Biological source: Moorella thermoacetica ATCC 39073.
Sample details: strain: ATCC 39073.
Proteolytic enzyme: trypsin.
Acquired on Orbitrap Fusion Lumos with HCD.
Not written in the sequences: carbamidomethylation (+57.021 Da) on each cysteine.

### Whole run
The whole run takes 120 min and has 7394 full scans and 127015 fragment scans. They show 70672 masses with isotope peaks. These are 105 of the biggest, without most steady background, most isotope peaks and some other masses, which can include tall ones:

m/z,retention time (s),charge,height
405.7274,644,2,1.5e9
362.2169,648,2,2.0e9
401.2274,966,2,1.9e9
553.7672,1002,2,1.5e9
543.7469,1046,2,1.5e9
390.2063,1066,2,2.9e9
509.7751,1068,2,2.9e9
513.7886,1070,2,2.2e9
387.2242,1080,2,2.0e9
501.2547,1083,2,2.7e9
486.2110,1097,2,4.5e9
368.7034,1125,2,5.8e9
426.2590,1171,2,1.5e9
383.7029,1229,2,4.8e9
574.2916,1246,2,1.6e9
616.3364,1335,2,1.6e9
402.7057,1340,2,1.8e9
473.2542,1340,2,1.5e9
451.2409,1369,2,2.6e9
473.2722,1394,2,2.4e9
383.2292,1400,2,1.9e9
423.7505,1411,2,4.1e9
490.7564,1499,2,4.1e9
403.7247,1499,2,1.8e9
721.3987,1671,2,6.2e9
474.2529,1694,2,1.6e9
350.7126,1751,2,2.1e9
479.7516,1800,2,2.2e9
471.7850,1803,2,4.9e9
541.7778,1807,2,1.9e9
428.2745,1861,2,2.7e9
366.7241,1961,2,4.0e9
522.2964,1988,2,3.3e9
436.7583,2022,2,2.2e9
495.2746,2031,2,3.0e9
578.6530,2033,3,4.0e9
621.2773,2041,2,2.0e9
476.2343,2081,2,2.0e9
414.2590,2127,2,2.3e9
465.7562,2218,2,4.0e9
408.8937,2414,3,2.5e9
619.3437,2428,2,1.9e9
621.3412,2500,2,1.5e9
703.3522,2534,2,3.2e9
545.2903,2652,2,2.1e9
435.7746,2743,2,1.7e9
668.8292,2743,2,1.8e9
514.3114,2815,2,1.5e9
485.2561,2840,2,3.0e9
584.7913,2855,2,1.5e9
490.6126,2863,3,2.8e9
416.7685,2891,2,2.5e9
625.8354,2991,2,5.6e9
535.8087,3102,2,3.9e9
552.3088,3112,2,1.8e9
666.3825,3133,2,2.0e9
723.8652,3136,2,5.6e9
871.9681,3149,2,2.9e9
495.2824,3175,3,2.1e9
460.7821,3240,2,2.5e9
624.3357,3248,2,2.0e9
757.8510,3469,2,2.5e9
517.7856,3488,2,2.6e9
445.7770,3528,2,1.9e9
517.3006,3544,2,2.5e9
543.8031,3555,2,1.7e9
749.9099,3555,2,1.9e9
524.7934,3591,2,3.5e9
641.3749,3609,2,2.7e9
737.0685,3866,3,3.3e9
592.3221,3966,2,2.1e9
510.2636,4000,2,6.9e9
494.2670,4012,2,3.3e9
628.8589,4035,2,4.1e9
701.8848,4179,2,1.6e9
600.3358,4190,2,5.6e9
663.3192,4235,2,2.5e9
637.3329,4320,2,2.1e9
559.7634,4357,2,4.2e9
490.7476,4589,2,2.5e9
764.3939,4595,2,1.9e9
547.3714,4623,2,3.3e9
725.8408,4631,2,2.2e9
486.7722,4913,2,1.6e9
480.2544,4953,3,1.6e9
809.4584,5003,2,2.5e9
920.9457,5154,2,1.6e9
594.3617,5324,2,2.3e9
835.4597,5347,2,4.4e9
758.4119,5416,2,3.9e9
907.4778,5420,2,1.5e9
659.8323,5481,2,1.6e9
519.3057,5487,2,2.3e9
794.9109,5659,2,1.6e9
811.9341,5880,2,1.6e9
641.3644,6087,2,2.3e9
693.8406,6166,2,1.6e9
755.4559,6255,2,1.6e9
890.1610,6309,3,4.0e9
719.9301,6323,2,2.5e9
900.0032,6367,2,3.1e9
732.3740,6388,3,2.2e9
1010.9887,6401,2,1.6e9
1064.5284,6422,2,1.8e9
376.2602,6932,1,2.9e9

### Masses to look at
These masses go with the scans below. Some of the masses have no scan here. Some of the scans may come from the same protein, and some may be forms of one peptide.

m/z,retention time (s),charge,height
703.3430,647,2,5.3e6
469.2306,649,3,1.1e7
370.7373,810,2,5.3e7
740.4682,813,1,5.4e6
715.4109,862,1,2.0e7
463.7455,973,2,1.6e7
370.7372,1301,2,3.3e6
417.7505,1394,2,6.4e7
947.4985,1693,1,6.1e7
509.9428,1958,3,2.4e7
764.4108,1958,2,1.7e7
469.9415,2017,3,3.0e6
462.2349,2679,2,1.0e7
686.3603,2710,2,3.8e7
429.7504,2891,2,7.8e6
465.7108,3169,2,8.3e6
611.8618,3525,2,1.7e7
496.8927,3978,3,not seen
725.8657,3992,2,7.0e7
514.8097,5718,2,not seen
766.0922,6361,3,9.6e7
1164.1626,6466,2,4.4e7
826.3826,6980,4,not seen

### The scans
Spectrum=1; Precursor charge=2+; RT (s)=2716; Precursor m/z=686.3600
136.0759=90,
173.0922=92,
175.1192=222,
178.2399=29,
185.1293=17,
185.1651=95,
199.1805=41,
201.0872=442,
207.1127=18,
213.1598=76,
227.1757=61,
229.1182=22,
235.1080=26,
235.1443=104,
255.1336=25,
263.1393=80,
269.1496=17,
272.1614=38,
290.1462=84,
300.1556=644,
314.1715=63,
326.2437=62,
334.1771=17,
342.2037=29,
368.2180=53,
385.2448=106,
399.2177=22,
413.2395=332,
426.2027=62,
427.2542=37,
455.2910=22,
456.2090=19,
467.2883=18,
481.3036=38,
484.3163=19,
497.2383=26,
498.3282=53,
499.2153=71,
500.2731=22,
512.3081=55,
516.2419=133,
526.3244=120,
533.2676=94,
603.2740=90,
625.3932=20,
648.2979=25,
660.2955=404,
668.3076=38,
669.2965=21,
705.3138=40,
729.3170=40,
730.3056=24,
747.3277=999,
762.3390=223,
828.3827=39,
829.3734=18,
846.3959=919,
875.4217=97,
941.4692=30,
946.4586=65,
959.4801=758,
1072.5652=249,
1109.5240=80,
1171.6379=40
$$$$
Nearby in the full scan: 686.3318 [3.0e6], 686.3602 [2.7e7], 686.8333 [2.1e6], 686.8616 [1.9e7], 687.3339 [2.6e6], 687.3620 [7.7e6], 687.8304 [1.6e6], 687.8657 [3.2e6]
Putative IDs:
1. AEVILVSGSPEDR 99%
Protein: Valine--tRNA ligase (valS, Q2RL27)
Marked peaks:
747.3277  y(7)
846.3959  y(8)
959.4801  y(9)
300.1556  b(3)
201.0872  b(2)
660.2955  y(6)
413.2395  b(4)
1072.5652  y(10)
175.1192  y(1)
516.2419  y(4)
526.3244  b(5)
385.2448  a(4)
185.1651  int. VI-CO
173.0922  a(2)
603.2740  y(5)
290.1462  y(2)
213.1598  int. VI
499.2153  y(4)-NH3
326.2437  int. VIL
227.1757  int. IL
498.3282  a(5)
199.1805  int. IL-CO
1171.6379  y(11)
729.3170  y(7)-H2O
828.3827  y(8)-H2O
272.1614  a(3)
941.4692  y(9)-H2O
342.2037  int. EVI
730.3056  y(7)-NH3
229.1182  int. EV
625.3932  b(6)
829.3734  y(8)-NH3

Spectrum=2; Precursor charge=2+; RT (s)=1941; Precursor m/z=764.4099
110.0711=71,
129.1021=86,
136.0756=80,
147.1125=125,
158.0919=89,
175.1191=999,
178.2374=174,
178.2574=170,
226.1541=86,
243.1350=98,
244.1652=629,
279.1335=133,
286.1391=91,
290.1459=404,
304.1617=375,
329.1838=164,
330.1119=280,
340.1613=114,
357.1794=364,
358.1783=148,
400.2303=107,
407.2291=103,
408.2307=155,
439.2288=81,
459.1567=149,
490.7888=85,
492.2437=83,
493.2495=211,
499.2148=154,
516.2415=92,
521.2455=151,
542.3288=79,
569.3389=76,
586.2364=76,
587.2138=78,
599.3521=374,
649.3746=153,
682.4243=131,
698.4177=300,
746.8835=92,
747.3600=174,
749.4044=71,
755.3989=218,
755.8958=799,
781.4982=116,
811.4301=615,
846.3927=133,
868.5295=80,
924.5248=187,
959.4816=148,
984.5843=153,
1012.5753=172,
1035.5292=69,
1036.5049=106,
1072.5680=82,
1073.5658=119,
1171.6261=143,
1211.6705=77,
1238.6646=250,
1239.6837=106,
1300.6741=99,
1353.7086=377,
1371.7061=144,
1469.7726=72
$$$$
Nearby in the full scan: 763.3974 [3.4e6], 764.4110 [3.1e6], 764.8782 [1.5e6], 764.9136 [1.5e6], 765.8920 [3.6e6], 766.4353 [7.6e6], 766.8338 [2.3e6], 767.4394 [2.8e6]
Relative to scan 1, this peptide measures about 156.10 Da heavier. Shared peaks include that scan's y(1), y(2), y(4), y(8), y(9), y(10) and y(11). Shifted by that mass: scan 1's b(4) to 569.3389 (b(5) here), b(5) to 682.4243 (b(6) here), b(6) to 781.4982 (b(7) here).
Putative IDs:
1. RAEVILVSGSPEDR 99%
Protein: Valine--tRNA ligase (valS, Q2RL27)
Marked peaks:
175.1191  y(1)
755.8958  precursor-NH3++
290.1459  y(2)
1353.7086  b(13)
1238.6646  b(12)
755.3989  precursor-H2O++
1012.5753  b(10)
499.2148  y(4)-NH3
984.5843  a(10)
959.4816  y(9)
1371.7061  y(13)
1171.6261  y(11)
846.3927  y(8)
682.4243  b(6)
781.4982  b(7)
340.1613  b(3)-NH3
1300.6741  y(12)
516.2415  y(4)
158.0919  y(1)-NH3
1072.5680  y(10)
439.2288  b(4)-NH3
868.5295  b(8)
569.3389  b(5)
586.2364  y(5)-NH3

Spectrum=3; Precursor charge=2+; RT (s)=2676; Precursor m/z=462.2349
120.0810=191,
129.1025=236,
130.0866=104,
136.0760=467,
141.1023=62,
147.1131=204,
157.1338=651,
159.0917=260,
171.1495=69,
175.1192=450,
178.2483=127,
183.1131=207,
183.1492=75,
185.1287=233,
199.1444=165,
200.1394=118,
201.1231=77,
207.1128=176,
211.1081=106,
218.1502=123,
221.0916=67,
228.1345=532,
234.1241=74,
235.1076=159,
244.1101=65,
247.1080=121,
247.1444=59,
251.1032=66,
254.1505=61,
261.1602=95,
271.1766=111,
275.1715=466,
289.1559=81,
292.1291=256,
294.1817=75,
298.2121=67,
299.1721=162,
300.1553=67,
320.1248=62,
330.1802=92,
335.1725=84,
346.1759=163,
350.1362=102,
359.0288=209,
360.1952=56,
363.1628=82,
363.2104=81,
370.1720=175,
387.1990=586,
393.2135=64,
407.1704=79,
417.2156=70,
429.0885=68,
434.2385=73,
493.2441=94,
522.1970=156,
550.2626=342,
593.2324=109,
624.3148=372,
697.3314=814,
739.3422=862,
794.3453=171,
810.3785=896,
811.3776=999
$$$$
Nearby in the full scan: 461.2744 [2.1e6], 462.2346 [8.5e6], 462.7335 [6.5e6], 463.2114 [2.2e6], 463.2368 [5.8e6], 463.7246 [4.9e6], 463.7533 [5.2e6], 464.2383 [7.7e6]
Putative IDs:
1. LADYWGAK 99%
Protein: Major facilitator superfamily MFS_1 (Moth_1519, Q2RIB1)
Marked peaks:
810.3785  y(7)
739.3422  y(6)
157.1338  a(2)
136.0760  Y immonium
275.1715  y(3)
624.3148  y(5)
159.0917  W immonium
129.1025  y(1)-H2O
185.1287  b(2)
147.1131  y(1)
370.1720  y(6)++
522.1970  int. DYWG
218.1502  y(2)
200.1394  y(2)-H2O
130.0866  y(1)-NH3
350.1362  int. ADY
407.1704  int. YWG
201.1231  y(2)-NH3
300.1553  b(3)
Probable second peptide in the scan: INFYPDR [z=2] - y(1) 175.1192, b(2) 228.1345, y(3) 387.1990, y(4) 550.2626, y(5) 697.3314, y(6) 811.3776

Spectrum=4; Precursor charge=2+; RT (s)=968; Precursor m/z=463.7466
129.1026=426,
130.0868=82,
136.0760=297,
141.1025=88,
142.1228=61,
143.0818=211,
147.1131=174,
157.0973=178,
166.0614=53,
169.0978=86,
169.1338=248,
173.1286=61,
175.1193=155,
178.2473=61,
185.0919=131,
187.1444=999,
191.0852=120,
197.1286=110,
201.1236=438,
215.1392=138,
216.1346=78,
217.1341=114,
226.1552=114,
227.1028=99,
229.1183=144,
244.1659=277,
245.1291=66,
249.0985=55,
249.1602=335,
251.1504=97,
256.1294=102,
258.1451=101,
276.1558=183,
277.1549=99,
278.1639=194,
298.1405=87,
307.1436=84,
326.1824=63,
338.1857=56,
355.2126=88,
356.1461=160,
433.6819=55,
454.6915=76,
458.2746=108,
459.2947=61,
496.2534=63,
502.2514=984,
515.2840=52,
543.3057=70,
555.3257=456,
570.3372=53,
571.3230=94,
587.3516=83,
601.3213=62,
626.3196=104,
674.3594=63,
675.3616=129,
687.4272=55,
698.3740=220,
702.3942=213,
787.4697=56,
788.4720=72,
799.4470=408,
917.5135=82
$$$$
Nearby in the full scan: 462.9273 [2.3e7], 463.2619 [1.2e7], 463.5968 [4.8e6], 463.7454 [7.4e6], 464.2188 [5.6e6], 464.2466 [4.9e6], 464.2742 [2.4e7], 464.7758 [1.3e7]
Putative IDs:
1. VEPVPEEK 99%
Protein: Major facilitator superfamily MFS_1 (Moth_1519, Q2RIB1)
Marked peaks:
502.2514  y(4)
201.1236  a(2)
129.1026  y(1)-H2O
698.3740  y(6)
276.1558  y(2)
147.1131  y(1)
356.1461  int. PEE
229.1183  b(2)
258.1451  y(2)-H2O
130.0868  y(1)-NH3
601.3213  y(5)

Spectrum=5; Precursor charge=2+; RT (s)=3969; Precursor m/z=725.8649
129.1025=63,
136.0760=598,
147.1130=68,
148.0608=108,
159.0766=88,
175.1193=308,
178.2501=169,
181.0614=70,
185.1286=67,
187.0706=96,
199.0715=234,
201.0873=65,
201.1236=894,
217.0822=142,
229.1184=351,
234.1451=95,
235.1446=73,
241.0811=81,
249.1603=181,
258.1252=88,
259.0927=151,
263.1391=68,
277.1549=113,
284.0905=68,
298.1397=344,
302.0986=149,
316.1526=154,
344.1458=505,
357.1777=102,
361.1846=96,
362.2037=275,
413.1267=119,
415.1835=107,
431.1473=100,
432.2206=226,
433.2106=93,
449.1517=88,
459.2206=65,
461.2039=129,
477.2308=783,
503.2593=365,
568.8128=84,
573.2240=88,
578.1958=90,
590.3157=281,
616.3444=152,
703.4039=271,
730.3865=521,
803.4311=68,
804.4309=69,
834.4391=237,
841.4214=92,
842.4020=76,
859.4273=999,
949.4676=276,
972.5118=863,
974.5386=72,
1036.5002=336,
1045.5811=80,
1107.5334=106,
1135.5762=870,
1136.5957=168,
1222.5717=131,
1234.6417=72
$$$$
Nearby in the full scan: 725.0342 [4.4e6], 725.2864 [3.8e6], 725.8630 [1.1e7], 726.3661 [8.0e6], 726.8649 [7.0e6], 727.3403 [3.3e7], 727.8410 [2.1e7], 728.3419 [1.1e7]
Putative IDs:
1. ESVYLENLAAADR 99%
Protein: Valine--tRNA ligase (valS, Q2RL27)
Marked peaks:
859.4273  y(8)
1135.5762  y(10)
972.5118  y(9)
136.0760  Y immonium
730.3865  y(7)
503.2593  y(5)
298.1397  b(3)-H2O
175.1193  y(1)
199.0715  b(2)-H2O
432.2206  y(4)
249.1603  int. YL-CO
316.1526  b(3)
616.3444  y(6)
217.0822  b(2)
461.2039  b(4)-H2O
277.1549  int. YL
357.1777  int. LEN
187.0706  int. AD
361.1846  y(3)
841.4214  y(8)-H2O
159.0766  int. AD-CO
842.4020  y(8)-NH3
235.1446  int. VY-CO
1234.6417  y(11)
263.1391  int. VY
185.1286  int. LA
Probable second peptide in the scan: DLDASDMLIDGASK [z=2] - y(1) 147.1130, b(2) 229.1184, y(2) 234.1451, b(3) 344.1458, y(4) 362.2037, b(4) 415.1835, y(5) 477.2308, y(6) 590.3157, y(7) 703.4039, y(8) 834.4391, y(9) 949.4676, y(10) 1036.5002, y(11) 1107.5334, y(12) 1222.5717

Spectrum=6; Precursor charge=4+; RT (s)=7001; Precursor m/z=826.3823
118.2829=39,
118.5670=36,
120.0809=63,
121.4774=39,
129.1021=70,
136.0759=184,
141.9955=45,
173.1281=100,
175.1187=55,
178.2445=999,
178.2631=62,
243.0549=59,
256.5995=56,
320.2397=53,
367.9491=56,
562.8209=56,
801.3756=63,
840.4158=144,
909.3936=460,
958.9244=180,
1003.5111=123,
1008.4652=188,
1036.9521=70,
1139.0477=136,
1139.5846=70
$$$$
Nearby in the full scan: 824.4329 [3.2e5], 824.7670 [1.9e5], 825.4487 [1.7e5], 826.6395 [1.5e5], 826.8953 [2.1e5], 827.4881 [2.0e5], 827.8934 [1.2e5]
Putative IDs: unidentified

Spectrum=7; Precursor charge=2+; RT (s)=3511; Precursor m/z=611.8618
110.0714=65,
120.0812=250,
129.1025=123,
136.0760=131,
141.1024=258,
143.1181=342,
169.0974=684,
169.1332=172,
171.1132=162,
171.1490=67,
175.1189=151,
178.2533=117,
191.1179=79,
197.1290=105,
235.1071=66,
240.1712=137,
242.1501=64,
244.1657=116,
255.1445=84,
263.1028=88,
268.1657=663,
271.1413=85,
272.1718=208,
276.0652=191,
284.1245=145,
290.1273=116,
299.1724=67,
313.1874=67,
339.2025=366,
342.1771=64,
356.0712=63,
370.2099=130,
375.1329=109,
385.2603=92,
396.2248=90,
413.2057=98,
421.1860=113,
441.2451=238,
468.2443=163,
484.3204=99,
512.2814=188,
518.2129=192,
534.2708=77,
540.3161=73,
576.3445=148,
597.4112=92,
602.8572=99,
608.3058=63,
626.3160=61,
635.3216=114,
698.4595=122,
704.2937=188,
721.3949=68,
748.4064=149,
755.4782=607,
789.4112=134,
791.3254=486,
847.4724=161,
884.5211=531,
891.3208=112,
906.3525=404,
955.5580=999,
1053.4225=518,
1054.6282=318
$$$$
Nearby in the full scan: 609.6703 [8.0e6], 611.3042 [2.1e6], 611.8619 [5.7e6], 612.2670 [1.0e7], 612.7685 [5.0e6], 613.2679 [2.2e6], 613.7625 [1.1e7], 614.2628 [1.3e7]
Putative IDs:
1. LGPTTTGPLIPR 45%
Protein: Indolepyruvate oxidoreductase subunit beta (MOTE_20480, A0A1J5NJ71, Neomoorella thermoacetica), if the peptide is right
Marked peaks:
955.5580  y(9)
268.1657  b(3)
143.1181  a(2)
272.1718  y(2)
171.1132  b(2)
175.1189  y(1)
240.1712  a(3)
602.8572  precursor-H2O++
385.2603  y(3)
255.1445  y(2)-NH3
Probable second peptide in the scan: DCVVLTLGCGK [z=2] - b(2) 276.0652, b(3) 375.1329, y(4) 421.1860, y(5) 534.2708, y(6) 635.3216, y(7) 748.4064, y(8) 847.4724

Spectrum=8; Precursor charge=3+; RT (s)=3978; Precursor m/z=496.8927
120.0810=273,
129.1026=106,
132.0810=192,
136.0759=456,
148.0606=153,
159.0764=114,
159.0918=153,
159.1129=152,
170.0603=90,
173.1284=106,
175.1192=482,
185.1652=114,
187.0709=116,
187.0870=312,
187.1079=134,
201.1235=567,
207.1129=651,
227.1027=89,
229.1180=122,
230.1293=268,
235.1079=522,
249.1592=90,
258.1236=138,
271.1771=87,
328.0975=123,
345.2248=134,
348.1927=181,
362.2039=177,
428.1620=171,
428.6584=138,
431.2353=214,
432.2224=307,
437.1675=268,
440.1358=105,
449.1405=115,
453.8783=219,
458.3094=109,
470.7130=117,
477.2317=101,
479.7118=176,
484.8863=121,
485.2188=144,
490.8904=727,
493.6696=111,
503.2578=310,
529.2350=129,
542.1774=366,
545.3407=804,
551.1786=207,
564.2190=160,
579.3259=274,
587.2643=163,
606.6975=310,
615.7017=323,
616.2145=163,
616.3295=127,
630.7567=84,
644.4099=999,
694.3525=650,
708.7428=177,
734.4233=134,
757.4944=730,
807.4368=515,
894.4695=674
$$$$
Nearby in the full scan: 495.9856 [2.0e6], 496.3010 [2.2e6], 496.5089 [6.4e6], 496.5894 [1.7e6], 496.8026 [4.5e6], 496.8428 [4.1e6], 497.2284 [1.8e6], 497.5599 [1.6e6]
Putative IDs:
1. ESVYLENLAAADR plus a calcium ion in place of two protons (+37.947 Da), site not determined 40%
Protein: Valine--tRNA ligase (valS, Q2RL27), if the peptide is right
Marked peaks:
490.8904  precursor-H2O+++
175.1192  y(1)
136.0759  Y immonium
503.2578  y(5)
432.2224  y(4)
453.8783  y(12)+++
587.2643  y(10)++

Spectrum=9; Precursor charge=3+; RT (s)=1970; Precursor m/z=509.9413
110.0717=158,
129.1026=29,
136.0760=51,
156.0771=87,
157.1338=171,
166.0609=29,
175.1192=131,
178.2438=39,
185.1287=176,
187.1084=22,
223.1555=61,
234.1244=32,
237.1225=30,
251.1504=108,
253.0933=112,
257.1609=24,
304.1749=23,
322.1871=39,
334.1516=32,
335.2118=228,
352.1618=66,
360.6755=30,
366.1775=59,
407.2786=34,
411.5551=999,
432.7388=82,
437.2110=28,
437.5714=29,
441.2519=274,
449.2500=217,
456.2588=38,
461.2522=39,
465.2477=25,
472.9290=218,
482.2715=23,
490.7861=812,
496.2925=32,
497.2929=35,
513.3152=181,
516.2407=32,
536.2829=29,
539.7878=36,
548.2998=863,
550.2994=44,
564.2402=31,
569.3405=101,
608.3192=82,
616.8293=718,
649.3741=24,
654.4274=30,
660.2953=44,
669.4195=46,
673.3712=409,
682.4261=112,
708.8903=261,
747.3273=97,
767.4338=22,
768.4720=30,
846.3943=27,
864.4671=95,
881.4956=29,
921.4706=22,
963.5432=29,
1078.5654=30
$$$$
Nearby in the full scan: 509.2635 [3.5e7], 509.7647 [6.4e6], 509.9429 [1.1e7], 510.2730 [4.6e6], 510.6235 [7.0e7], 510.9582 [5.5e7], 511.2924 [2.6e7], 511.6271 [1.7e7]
The same neutral mass as scan 2, in a different charge state and at about the same time. Recurring here: that scan's b(5), b(6), y(1), y(4) and y(8).
Putative IDs:
1. RAEVILVSGSPEDR 90%
Protein: Valine--tRNA ligase (valS, Q2RL27)
Marked peaks:
175.1192  y(1)
682.4261  b(6)
569.3405  b(5)
747.3273  y(7)
660.2953  y(6)
456.2588  b(4)
516.2407  y(4)
654.4274  a(6)
846.3943  y(8)
Probable second peptide in the scan: IALHDVPDRPGIAR [z=3] - b(2) 185.1287, y(5) 513.3152, b(5) 550.2994, y(6) 669.4195, y(8) 881.4956

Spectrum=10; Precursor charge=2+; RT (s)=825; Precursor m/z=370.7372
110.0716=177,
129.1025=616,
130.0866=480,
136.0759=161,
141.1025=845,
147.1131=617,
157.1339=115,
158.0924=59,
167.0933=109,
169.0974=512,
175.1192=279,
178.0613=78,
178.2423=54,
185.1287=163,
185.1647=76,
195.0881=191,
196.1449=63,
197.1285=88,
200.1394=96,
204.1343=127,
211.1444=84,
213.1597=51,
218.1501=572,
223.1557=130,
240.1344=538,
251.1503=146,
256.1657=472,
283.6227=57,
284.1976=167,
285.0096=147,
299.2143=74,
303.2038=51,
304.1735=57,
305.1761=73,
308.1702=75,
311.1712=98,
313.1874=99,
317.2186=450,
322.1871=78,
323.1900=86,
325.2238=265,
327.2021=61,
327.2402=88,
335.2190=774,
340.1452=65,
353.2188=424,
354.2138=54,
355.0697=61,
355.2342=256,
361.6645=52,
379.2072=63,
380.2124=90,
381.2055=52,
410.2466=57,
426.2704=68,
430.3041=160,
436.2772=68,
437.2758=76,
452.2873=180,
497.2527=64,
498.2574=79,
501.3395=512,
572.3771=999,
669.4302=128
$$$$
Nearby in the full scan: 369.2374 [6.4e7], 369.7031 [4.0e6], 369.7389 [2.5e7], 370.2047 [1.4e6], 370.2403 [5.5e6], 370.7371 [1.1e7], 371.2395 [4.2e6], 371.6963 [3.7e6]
Putative IDs:
1. APAAIVAK 99%
Protein: Valine--tRNA ligase (valS, Q2RL27)
Marked peaks:
572.3771  y(6)
141.1025  a(2)
335.2190  y(7)++
147.1131  y(1)
129.1025  y(1)-H2O
218.1501  y(2)
240.1344  b(3)
169.0974  b(2)
501.3395  y(5)
130.0866  y(1)-NH3
256.1657  int. AAI
317.2186  y(3)
353.2188  int. PAAI
355.2342  int. AAIV
452.2873  int. PAAIV
284.1976  int. AIV
185.1287  int. AI
430.3041  y(4)
669.4302  y(7)
157.1339  int. AI-CO
311.1712  b(4)
200.1394  y(2)-H2O
185.1647  int. IV-CO
213.1597  int. IV

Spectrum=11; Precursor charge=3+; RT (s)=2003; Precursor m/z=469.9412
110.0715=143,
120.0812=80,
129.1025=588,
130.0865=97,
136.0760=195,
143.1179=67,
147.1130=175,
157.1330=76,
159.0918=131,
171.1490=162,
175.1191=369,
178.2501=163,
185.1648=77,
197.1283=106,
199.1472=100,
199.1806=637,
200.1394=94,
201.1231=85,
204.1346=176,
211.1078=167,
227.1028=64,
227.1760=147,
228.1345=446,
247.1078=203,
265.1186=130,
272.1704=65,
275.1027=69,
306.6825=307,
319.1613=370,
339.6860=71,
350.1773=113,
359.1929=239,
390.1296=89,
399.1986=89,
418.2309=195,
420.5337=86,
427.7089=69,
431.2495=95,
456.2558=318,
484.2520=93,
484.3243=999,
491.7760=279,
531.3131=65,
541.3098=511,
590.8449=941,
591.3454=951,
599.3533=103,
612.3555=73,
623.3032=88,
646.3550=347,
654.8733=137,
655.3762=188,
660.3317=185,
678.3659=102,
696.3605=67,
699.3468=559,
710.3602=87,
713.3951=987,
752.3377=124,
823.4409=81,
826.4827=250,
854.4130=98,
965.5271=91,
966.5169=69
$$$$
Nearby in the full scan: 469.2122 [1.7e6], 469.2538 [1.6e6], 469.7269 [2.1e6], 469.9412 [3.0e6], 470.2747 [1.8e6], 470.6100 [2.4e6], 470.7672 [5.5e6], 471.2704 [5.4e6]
Putative IDs:
1. VQVVAALDRPPSR 99%
Protein: Valine--tRNA ligase (valS, Q2RL27)
Marked peaks:
591.3454  y(11)++ iso1
590.8449  y(11)++
541.3098  y(10)++
228.1345  b(2)
175.1191  y(1)
646.3550  y(12)-NH3++
456.2558  y(4)
306.6825  y(5)++
491.7760  y(9)++
655.3762  y(12)++ iso1
211.1078  b(2)-NH3
654.8733  y(12)++
200.1394  a(2)
710.3602  y(6)-NH3
823.4409  y(7)-NH3
612.3555  y(5)
Probable second peptide in the scan: IINDPVIR [z=2] - b(2) 227.1760, y(4) 484.3243, y(5) 599.3533, y(6) 713.3951, y(7) 826.4827

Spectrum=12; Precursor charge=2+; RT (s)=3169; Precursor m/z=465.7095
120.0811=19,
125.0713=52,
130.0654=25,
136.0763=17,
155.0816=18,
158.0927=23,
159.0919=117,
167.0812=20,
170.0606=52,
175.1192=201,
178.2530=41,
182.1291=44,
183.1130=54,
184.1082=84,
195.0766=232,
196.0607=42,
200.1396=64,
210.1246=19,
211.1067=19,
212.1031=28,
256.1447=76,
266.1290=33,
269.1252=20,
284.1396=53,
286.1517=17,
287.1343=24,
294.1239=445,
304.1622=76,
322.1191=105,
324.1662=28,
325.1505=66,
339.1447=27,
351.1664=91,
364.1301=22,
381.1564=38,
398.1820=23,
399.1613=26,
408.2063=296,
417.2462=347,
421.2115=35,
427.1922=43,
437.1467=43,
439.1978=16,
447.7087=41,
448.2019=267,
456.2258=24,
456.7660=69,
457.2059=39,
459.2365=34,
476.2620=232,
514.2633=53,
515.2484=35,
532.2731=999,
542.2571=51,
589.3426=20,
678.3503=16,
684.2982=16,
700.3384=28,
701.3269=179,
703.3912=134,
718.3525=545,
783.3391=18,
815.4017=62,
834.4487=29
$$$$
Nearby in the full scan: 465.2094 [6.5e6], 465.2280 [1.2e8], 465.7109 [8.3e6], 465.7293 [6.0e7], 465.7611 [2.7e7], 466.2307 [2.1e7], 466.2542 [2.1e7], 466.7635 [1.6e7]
Putative IDs: no reliable match

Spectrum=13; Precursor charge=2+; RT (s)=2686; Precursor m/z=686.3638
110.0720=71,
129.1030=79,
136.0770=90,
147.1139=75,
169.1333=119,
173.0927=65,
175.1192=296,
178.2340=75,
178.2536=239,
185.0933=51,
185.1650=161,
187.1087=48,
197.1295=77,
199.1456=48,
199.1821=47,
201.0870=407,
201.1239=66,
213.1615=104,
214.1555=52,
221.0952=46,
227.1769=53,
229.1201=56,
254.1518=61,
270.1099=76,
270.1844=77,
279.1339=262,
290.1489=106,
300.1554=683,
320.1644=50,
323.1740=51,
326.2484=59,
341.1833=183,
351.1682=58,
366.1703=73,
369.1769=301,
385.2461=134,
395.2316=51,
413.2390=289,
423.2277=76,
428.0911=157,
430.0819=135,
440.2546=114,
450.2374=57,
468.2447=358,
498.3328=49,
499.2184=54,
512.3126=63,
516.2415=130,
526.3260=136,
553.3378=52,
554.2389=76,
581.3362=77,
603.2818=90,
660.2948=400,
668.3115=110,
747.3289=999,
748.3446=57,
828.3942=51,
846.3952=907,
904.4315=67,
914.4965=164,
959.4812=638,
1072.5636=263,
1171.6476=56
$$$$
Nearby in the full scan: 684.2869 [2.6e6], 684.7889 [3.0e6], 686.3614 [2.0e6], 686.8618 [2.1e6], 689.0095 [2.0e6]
The same precursor as scan 1. The peaks in common include scan 1's y(1), y(2), y(4), y(6), y(7), y(8), y(9) and y(10).
Putative IDs:
1. AEVILVSGSPEDR 90%
Protein: Valine--tRNA ligase (valS, Q2RL27)
Marked peaks:
747.3289  y(7)
846.3952  y(8)
300.1554  b(3)
959.4812  y(9)
201.0870  b(2)
660.2948  y(6)
175.1192  y(1)
413.2390  b(4)
1072.5636  y(10)
185.1650  int. VI-CO
526.3260  b(5)
385.2461  a(4)
516.2415  y(4)
290.1489  y(2)
213.1615  int. VI
201.1239  int. EV-CO
173.0927  a(2)
229.1201  int. EV
499.2184  y(4)-NH3
227.1769  int. IL
395.2316  b(4)-H2O
185.0933  int. SP
498.3328  a(5)
187.1087  int. VS
199.1821  int. IL-CO

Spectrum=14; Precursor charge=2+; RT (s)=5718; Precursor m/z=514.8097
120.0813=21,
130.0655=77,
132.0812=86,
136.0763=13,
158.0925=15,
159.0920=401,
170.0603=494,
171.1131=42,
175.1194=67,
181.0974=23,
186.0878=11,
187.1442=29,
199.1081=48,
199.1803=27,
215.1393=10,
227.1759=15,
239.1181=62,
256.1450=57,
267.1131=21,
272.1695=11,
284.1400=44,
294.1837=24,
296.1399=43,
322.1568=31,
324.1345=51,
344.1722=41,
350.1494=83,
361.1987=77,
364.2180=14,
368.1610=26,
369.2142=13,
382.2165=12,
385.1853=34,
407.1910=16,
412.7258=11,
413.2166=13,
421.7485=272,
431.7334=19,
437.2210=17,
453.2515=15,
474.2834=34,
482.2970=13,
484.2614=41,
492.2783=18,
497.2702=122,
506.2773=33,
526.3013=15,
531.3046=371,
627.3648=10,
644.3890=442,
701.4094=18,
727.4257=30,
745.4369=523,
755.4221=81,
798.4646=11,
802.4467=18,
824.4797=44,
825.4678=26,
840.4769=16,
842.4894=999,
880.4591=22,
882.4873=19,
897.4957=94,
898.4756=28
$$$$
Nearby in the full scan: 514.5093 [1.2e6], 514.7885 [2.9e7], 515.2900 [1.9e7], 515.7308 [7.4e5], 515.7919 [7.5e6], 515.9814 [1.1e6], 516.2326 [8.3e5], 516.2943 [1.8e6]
Putative IDs: no confident match

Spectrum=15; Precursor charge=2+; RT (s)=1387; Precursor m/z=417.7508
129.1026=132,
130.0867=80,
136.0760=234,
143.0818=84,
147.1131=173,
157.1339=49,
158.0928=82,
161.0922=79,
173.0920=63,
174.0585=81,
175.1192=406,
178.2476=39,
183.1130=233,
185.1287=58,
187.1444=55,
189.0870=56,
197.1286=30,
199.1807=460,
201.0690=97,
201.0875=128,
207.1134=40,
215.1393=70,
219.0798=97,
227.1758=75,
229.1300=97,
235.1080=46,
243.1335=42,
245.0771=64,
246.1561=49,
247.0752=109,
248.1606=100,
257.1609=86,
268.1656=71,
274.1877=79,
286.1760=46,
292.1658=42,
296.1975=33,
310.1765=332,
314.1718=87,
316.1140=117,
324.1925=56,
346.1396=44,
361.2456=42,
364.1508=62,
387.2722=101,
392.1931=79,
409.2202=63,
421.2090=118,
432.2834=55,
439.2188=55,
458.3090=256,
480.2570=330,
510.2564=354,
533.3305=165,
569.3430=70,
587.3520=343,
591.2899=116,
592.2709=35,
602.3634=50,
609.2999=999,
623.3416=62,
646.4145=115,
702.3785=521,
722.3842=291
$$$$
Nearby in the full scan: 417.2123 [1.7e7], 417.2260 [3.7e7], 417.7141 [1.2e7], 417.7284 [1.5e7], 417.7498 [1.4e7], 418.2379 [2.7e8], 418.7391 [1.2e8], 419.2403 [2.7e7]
Putative IDs:
1. STITALTK 90%
Protein: Valine--tRNA ligase (valS, Q2RL27)
Marked peaks:
147.1131  y(1)
533.3305  y(5)
129.1026  y(1)-H2O
646.4145  y(6)
248.1606  y(2)
130.0867  y(1)-NH3
161.0922  a(2)
189.0870  b(2)
432.2834  y(4)
361.2456  y(3)
Probable second peptide in the scan: MDEAIVR [z=2] - y(1) 175.1192, b(2) 247.0752, y(2) 274.1877, y(3) 387.2722, y(4) 458.3090, y(5) 587.3520, y(6) 702.3785

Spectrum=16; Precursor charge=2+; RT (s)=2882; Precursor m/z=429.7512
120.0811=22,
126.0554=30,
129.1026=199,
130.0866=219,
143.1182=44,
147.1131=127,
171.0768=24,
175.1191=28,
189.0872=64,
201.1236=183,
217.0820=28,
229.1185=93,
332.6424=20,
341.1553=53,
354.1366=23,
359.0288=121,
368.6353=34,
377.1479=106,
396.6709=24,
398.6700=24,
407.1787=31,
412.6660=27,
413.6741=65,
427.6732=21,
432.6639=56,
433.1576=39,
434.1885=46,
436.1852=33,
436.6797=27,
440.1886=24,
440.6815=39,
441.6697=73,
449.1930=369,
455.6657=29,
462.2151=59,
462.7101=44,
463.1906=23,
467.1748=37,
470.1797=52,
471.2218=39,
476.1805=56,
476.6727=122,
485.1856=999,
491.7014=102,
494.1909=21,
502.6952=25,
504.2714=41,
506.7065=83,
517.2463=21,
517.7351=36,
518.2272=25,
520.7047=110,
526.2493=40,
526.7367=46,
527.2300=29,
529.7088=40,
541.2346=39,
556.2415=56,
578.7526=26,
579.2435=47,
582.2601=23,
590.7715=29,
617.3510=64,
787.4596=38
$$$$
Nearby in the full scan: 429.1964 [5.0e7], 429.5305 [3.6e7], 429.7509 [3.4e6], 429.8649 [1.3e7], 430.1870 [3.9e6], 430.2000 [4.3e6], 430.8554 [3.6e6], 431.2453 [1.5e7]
Putative IDs:
1. AGLIDLEK 75%
Protein: Valine--tRNA ligase (valS, Q2RL27), if the peptide is right
Marked peaks:
130.0866  y(1)-NH3
129.1026  y(1)-H2O
147.1131  y(1)
617.3510  y(5)
504.2714  y(4)
787.4596  y(7)

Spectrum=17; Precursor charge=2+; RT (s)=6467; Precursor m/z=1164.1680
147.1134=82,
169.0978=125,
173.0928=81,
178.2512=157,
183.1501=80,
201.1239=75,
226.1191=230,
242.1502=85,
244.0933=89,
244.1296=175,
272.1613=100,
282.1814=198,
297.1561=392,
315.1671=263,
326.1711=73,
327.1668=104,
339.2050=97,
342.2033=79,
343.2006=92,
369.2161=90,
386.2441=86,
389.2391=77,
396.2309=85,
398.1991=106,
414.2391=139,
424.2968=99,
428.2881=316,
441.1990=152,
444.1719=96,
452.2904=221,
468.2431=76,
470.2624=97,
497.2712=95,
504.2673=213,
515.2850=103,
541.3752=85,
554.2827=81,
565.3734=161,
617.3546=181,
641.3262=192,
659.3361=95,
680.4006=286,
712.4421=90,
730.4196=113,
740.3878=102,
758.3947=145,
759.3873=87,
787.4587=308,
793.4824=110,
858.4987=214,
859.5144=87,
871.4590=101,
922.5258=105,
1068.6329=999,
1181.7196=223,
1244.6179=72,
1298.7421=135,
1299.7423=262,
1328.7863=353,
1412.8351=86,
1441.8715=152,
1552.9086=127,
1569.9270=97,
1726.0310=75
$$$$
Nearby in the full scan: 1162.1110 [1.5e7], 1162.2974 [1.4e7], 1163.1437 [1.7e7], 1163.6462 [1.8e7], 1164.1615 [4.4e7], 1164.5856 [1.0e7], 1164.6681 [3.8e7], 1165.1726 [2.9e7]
Putative IDs:
1. AATAVTSGVQIFLPLAGLIDLEK 99%
Protein: Valine--tRNA ligase (valS, Q2RL27)
Marked peaks:
1068.6329  y(10)
297.1561  b(4)-H2O
1328.7863  y(12)
787.4587  y(7)
315.1671  b(4)
226.1191  b(3)-H2O
1181.7196  y(11)
452.2904  int. PLAGL
858.4987  y(8)
504.2673  y(4)
282.1814  int. PLA
641.3262  b(8)-H2O
617.3546  y(5)
244.1296  b(3)
565.3734  int. PLAGLI
1441.8715  y(13)
414.2391  b(5)
1552.9086  y(14)-NH3
515.2850  b(6)
740.3878  b(9)-H2O
272.1613  int. TAV
339.2050  int. PLAG
1569.9270  y(14)
659.3361  b(8)
497.2712  b(6)-H2O
343.2006  int. ATAV
712.4421  y(13)-H2O++
386.2441  a(5)
242.1502  int. QI
396.2309  b(5)-H2O
147.1134  y(1)
173.0928  int. AT
389.2391  y(3)
1726.0310  y(16)
201.1239  int. VT
Probable second peptide in the scan: LLDQEAMLLPLDDLGFLPAIK [z=2] - b(3) 342.2033, y(4) 428.2881, b(4) 470.2624, y(5) 541.3752, y(12) 1298.7421

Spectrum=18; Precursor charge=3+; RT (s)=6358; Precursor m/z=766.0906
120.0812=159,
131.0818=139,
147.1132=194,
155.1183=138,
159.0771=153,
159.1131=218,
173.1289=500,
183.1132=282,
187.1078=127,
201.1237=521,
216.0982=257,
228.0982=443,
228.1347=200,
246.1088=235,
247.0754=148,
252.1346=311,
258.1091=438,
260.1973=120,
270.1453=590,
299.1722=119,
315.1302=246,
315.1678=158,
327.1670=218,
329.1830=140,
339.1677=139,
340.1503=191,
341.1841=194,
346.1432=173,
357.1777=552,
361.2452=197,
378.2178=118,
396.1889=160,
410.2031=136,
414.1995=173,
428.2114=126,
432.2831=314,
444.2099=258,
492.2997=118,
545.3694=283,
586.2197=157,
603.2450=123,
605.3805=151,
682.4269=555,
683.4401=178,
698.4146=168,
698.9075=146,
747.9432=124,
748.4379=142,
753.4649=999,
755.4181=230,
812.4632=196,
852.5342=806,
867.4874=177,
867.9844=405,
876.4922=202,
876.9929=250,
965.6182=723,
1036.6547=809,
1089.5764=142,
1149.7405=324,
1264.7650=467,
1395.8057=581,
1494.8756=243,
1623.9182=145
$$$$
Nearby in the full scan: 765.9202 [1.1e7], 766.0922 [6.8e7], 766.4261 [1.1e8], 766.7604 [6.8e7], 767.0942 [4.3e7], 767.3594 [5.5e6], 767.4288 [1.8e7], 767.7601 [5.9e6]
Putative IDs: no confident match

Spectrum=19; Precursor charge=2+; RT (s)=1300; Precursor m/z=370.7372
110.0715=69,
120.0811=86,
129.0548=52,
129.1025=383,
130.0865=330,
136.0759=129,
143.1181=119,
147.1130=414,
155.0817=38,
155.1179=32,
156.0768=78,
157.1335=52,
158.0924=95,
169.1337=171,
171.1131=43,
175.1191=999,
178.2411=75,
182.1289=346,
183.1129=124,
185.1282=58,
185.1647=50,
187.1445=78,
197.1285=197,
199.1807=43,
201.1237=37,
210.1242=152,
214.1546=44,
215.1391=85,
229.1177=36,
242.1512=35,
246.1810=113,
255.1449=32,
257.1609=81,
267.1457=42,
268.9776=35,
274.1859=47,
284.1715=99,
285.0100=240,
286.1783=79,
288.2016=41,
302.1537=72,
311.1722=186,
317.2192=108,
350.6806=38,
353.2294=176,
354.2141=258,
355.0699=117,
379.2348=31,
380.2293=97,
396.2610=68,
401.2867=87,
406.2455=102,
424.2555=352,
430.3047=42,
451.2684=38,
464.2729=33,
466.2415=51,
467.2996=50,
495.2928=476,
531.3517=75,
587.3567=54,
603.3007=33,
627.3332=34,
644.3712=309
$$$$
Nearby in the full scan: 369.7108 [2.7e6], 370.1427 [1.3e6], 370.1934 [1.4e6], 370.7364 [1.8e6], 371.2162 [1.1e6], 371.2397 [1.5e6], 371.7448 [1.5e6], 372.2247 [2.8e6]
The same precursor as scan 10, but 8 min later. Recurring here: that scan's b(4), y(1), y(3) and y(4).
Putative IDs:
1. APAAIVAK 90%
Protein: Valine--tRNA ligase (valS, Q2RL27)
Marked peaks:
147.1130  y(1)
129.1025  y(1)-H2O
424.2555  b(5)
130.0865  y(1)-NH3
311.1722  b(4)
317.2192  y(3)
406.2455  b(5)-H2O
396.2610  a(5)
430.3047  y(4)
201.1237  y(2)-NH3

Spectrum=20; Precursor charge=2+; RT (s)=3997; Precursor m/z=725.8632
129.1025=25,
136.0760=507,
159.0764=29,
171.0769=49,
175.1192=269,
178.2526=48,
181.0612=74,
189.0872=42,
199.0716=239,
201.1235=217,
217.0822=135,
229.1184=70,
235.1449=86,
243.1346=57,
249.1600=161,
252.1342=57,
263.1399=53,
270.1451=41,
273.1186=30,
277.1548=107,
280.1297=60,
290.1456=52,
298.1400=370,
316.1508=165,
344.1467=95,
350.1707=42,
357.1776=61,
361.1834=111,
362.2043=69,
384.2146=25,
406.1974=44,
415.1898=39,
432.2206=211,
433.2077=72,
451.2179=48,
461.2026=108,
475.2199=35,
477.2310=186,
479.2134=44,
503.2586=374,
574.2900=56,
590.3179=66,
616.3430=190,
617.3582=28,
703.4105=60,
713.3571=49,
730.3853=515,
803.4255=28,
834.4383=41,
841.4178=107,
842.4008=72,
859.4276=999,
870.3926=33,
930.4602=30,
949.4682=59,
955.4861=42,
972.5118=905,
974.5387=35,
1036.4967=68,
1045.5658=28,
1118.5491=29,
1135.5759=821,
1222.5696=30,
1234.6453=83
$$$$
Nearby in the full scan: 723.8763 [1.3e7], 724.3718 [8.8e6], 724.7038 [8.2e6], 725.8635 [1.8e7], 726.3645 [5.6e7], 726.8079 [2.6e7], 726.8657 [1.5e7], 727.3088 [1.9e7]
The same precursor as scan 5 and at about the same time. Shared peaks include that scan's y(4), y(5), y(6), y(7), y(8), y(9), y(10) and y(11).
Putative IDs:
1. ESVYLENLAAADR 99%
Protein: Valine--tRNA ligase (valS, Q2RL27)
Marked peaks:
859.4276  y(8)
972.5118  y(9)
1135.5759  y(10)
730.3853  y(7)
136.0760  Y immonium
503.2586  y(5)
298.1400  b(3)-H2O
175.1192  y(1)
199.0716  b(2)-H2O
432.2206  y(4)
616.3430  y(6)
316.1508  b(3)
249.1600  int. YL-CO
217.0822  b(2)
361.1834  y(3)
461.2026  b(4)-H2O
277.1548  int. YL
841.4178  y(8)-H2O
235.1449  int. VY-CO
1234.6453  y(11)
842.4008  y(8)-NH3
357.1776  int. LEN
243.1346  int. LE
574.2900  b(5)-H2O
263.1399  int. VY
290.1456  y(2)
713.3571  y(7)-NH3
451.2179  a(4)
479.2134  b(4)
406.1974  int. YLE
955.4861  y(9)-NH3
189.0872  a(2)
350.1707  int. SVY
415.1898  y(4)-NH3
930.4602  b(8)-H2O
273.1186  y(2)-NH3
1118.5491  y(10)-NH3
Probable second peptide in the scan: DLDASDMLIDGASK [z=2] - b(2) 229.1184, b(3) 344.1467, y(4) 362.2043, y(5) 477.2310, y(6) 590.3179, y(8) 834.4383, y(9) 949.4682, y(10) 1036.4967, y(12) 1222.5696

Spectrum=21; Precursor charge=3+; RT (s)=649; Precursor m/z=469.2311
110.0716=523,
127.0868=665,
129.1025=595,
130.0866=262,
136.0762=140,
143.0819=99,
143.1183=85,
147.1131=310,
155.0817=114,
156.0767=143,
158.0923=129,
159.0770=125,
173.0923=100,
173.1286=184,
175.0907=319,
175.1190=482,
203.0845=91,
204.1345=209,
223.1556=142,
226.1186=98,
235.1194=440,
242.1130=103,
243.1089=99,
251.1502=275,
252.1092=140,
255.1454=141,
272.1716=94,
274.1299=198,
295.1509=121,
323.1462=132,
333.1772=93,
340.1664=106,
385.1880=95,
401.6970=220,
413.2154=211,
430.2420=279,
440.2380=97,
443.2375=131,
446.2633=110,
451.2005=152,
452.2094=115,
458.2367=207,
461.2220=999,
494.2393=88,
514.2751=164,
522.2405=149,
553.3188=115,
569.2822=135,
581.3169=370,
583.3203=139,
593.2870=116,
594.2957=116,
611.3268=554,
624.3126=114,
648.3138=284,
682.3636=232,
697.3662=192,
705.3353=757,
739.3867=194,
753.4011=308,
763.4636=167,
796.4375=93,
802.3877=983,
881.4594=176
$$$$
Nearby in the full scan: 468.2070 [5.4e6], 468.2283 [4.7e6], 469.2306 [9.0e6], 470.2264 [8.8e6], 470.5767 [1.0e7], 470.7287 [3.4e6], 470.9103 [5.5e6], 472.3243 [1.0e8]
Putative IDs:
1. AMAGGHQAAPAGNPR 99%
Protein: Major facilitator superfamily MFS_1 (Moth_1519, Q2RIB1)
Marked peaks:
611.3268  y(6)
110.0716  H immonium
175.1190  y(1)
175.0907  a(2)
753.4011  y(8)
682.3636  y(7)
881.4594  y(9)
514.2751  y(5)
255.1454  y(2)-NH3
252.1092  int. GGH
323.1462  int. GHQ
443.2375  y(4)
158.0923  y(1)-NH3
594.2957  y(6)-NH3
243.1089  int. AGN
226.1186  int. PAG
272.1716  y(2)
203.0845  b(2)
Probable second peptide in the scan: AAVNHIEGK [z=2] - b(2) 143.0819, y(1) 147.1131, y(2) 204.1345, y(3) 333.1772, y(4) 446.2633, y(5) 583.3203, y(6) 697.3662, y(7) 796.4375

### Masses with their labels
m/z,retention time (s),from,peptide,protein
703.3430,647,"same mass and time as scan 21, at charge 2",AMAGGHQAAPAGNPR,Major facilitator superfamily MFS_1 (Q2RIB1)
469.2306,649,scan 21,AMAGGHQAAPAGNPR,Major facilitator superfamily MFS_1 (Q2RIB1)
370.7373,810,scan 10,APAAIVAK,valS
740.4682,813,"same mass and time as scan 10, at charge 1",APAAIVAK,valS
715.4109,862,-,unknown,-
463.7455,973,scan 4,VEPVPEEK,Major facilitator superfamily MFS_1 (Q2RIB1)
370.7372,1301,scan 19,APAAIVAK,valS
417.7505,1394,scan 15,STITALTK,valS
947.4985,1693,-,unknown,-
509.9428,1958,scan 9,RAEVILVSGSPEDR,valS
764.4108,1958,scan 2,RAEVILVSGSPEDR,valS
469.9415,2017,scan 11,VQVVAALDRPPSR,valS
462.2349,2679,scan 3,LADYWGAK,Major facilitator superfamily MFS_1 (Q2RIB1)
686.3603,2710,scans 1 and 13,AEVILVSGSPEDR,valS
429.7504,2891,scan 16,AGLIDLEK (uncertain),"valS, if the peptide is right"
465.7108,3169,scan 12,unknown,-
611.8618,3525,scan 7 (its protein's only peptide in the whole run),LGPTTTGPLIPR (only a guess),"Indolepyruvate oxidoreductase subunit beta (A0A1J5NJ71), if the peptide is right (rests on one peptide)"
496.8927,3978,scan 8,ESVYLENLAAADR + a calcium ion in place of two protons (+37.947 Da) (site open) (only a guess),"valS, if the peptide is right"
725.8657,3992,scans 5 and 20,ESVYLENLAAADR,valS
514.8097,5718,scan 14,unknown,-
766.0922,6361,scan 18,unknown,-
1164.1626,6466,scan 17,AATAVTSGVQIFLPLAGLIDLEK,valS
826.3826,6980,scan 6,unknown,-

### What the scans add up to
- Scans 1, 2, 5, 9, 10, 11, 13, 15, 17, 19 and 20: 7 peptides of Valine--tRNA ligase (valS, Q2RL27). These scans cover residues 750-763, 769-817, 849-856 and 866-873 of its 880 residues. Scans 8 and 16 may belong here too.
- Scans 3, 4 and 21: 3 peptides of Major facilitator superfamily MFS_1 (Moth_1519, Q2RIB1). These scans cover residues 183-197, 265-272 and 393-400 of its 404 residues.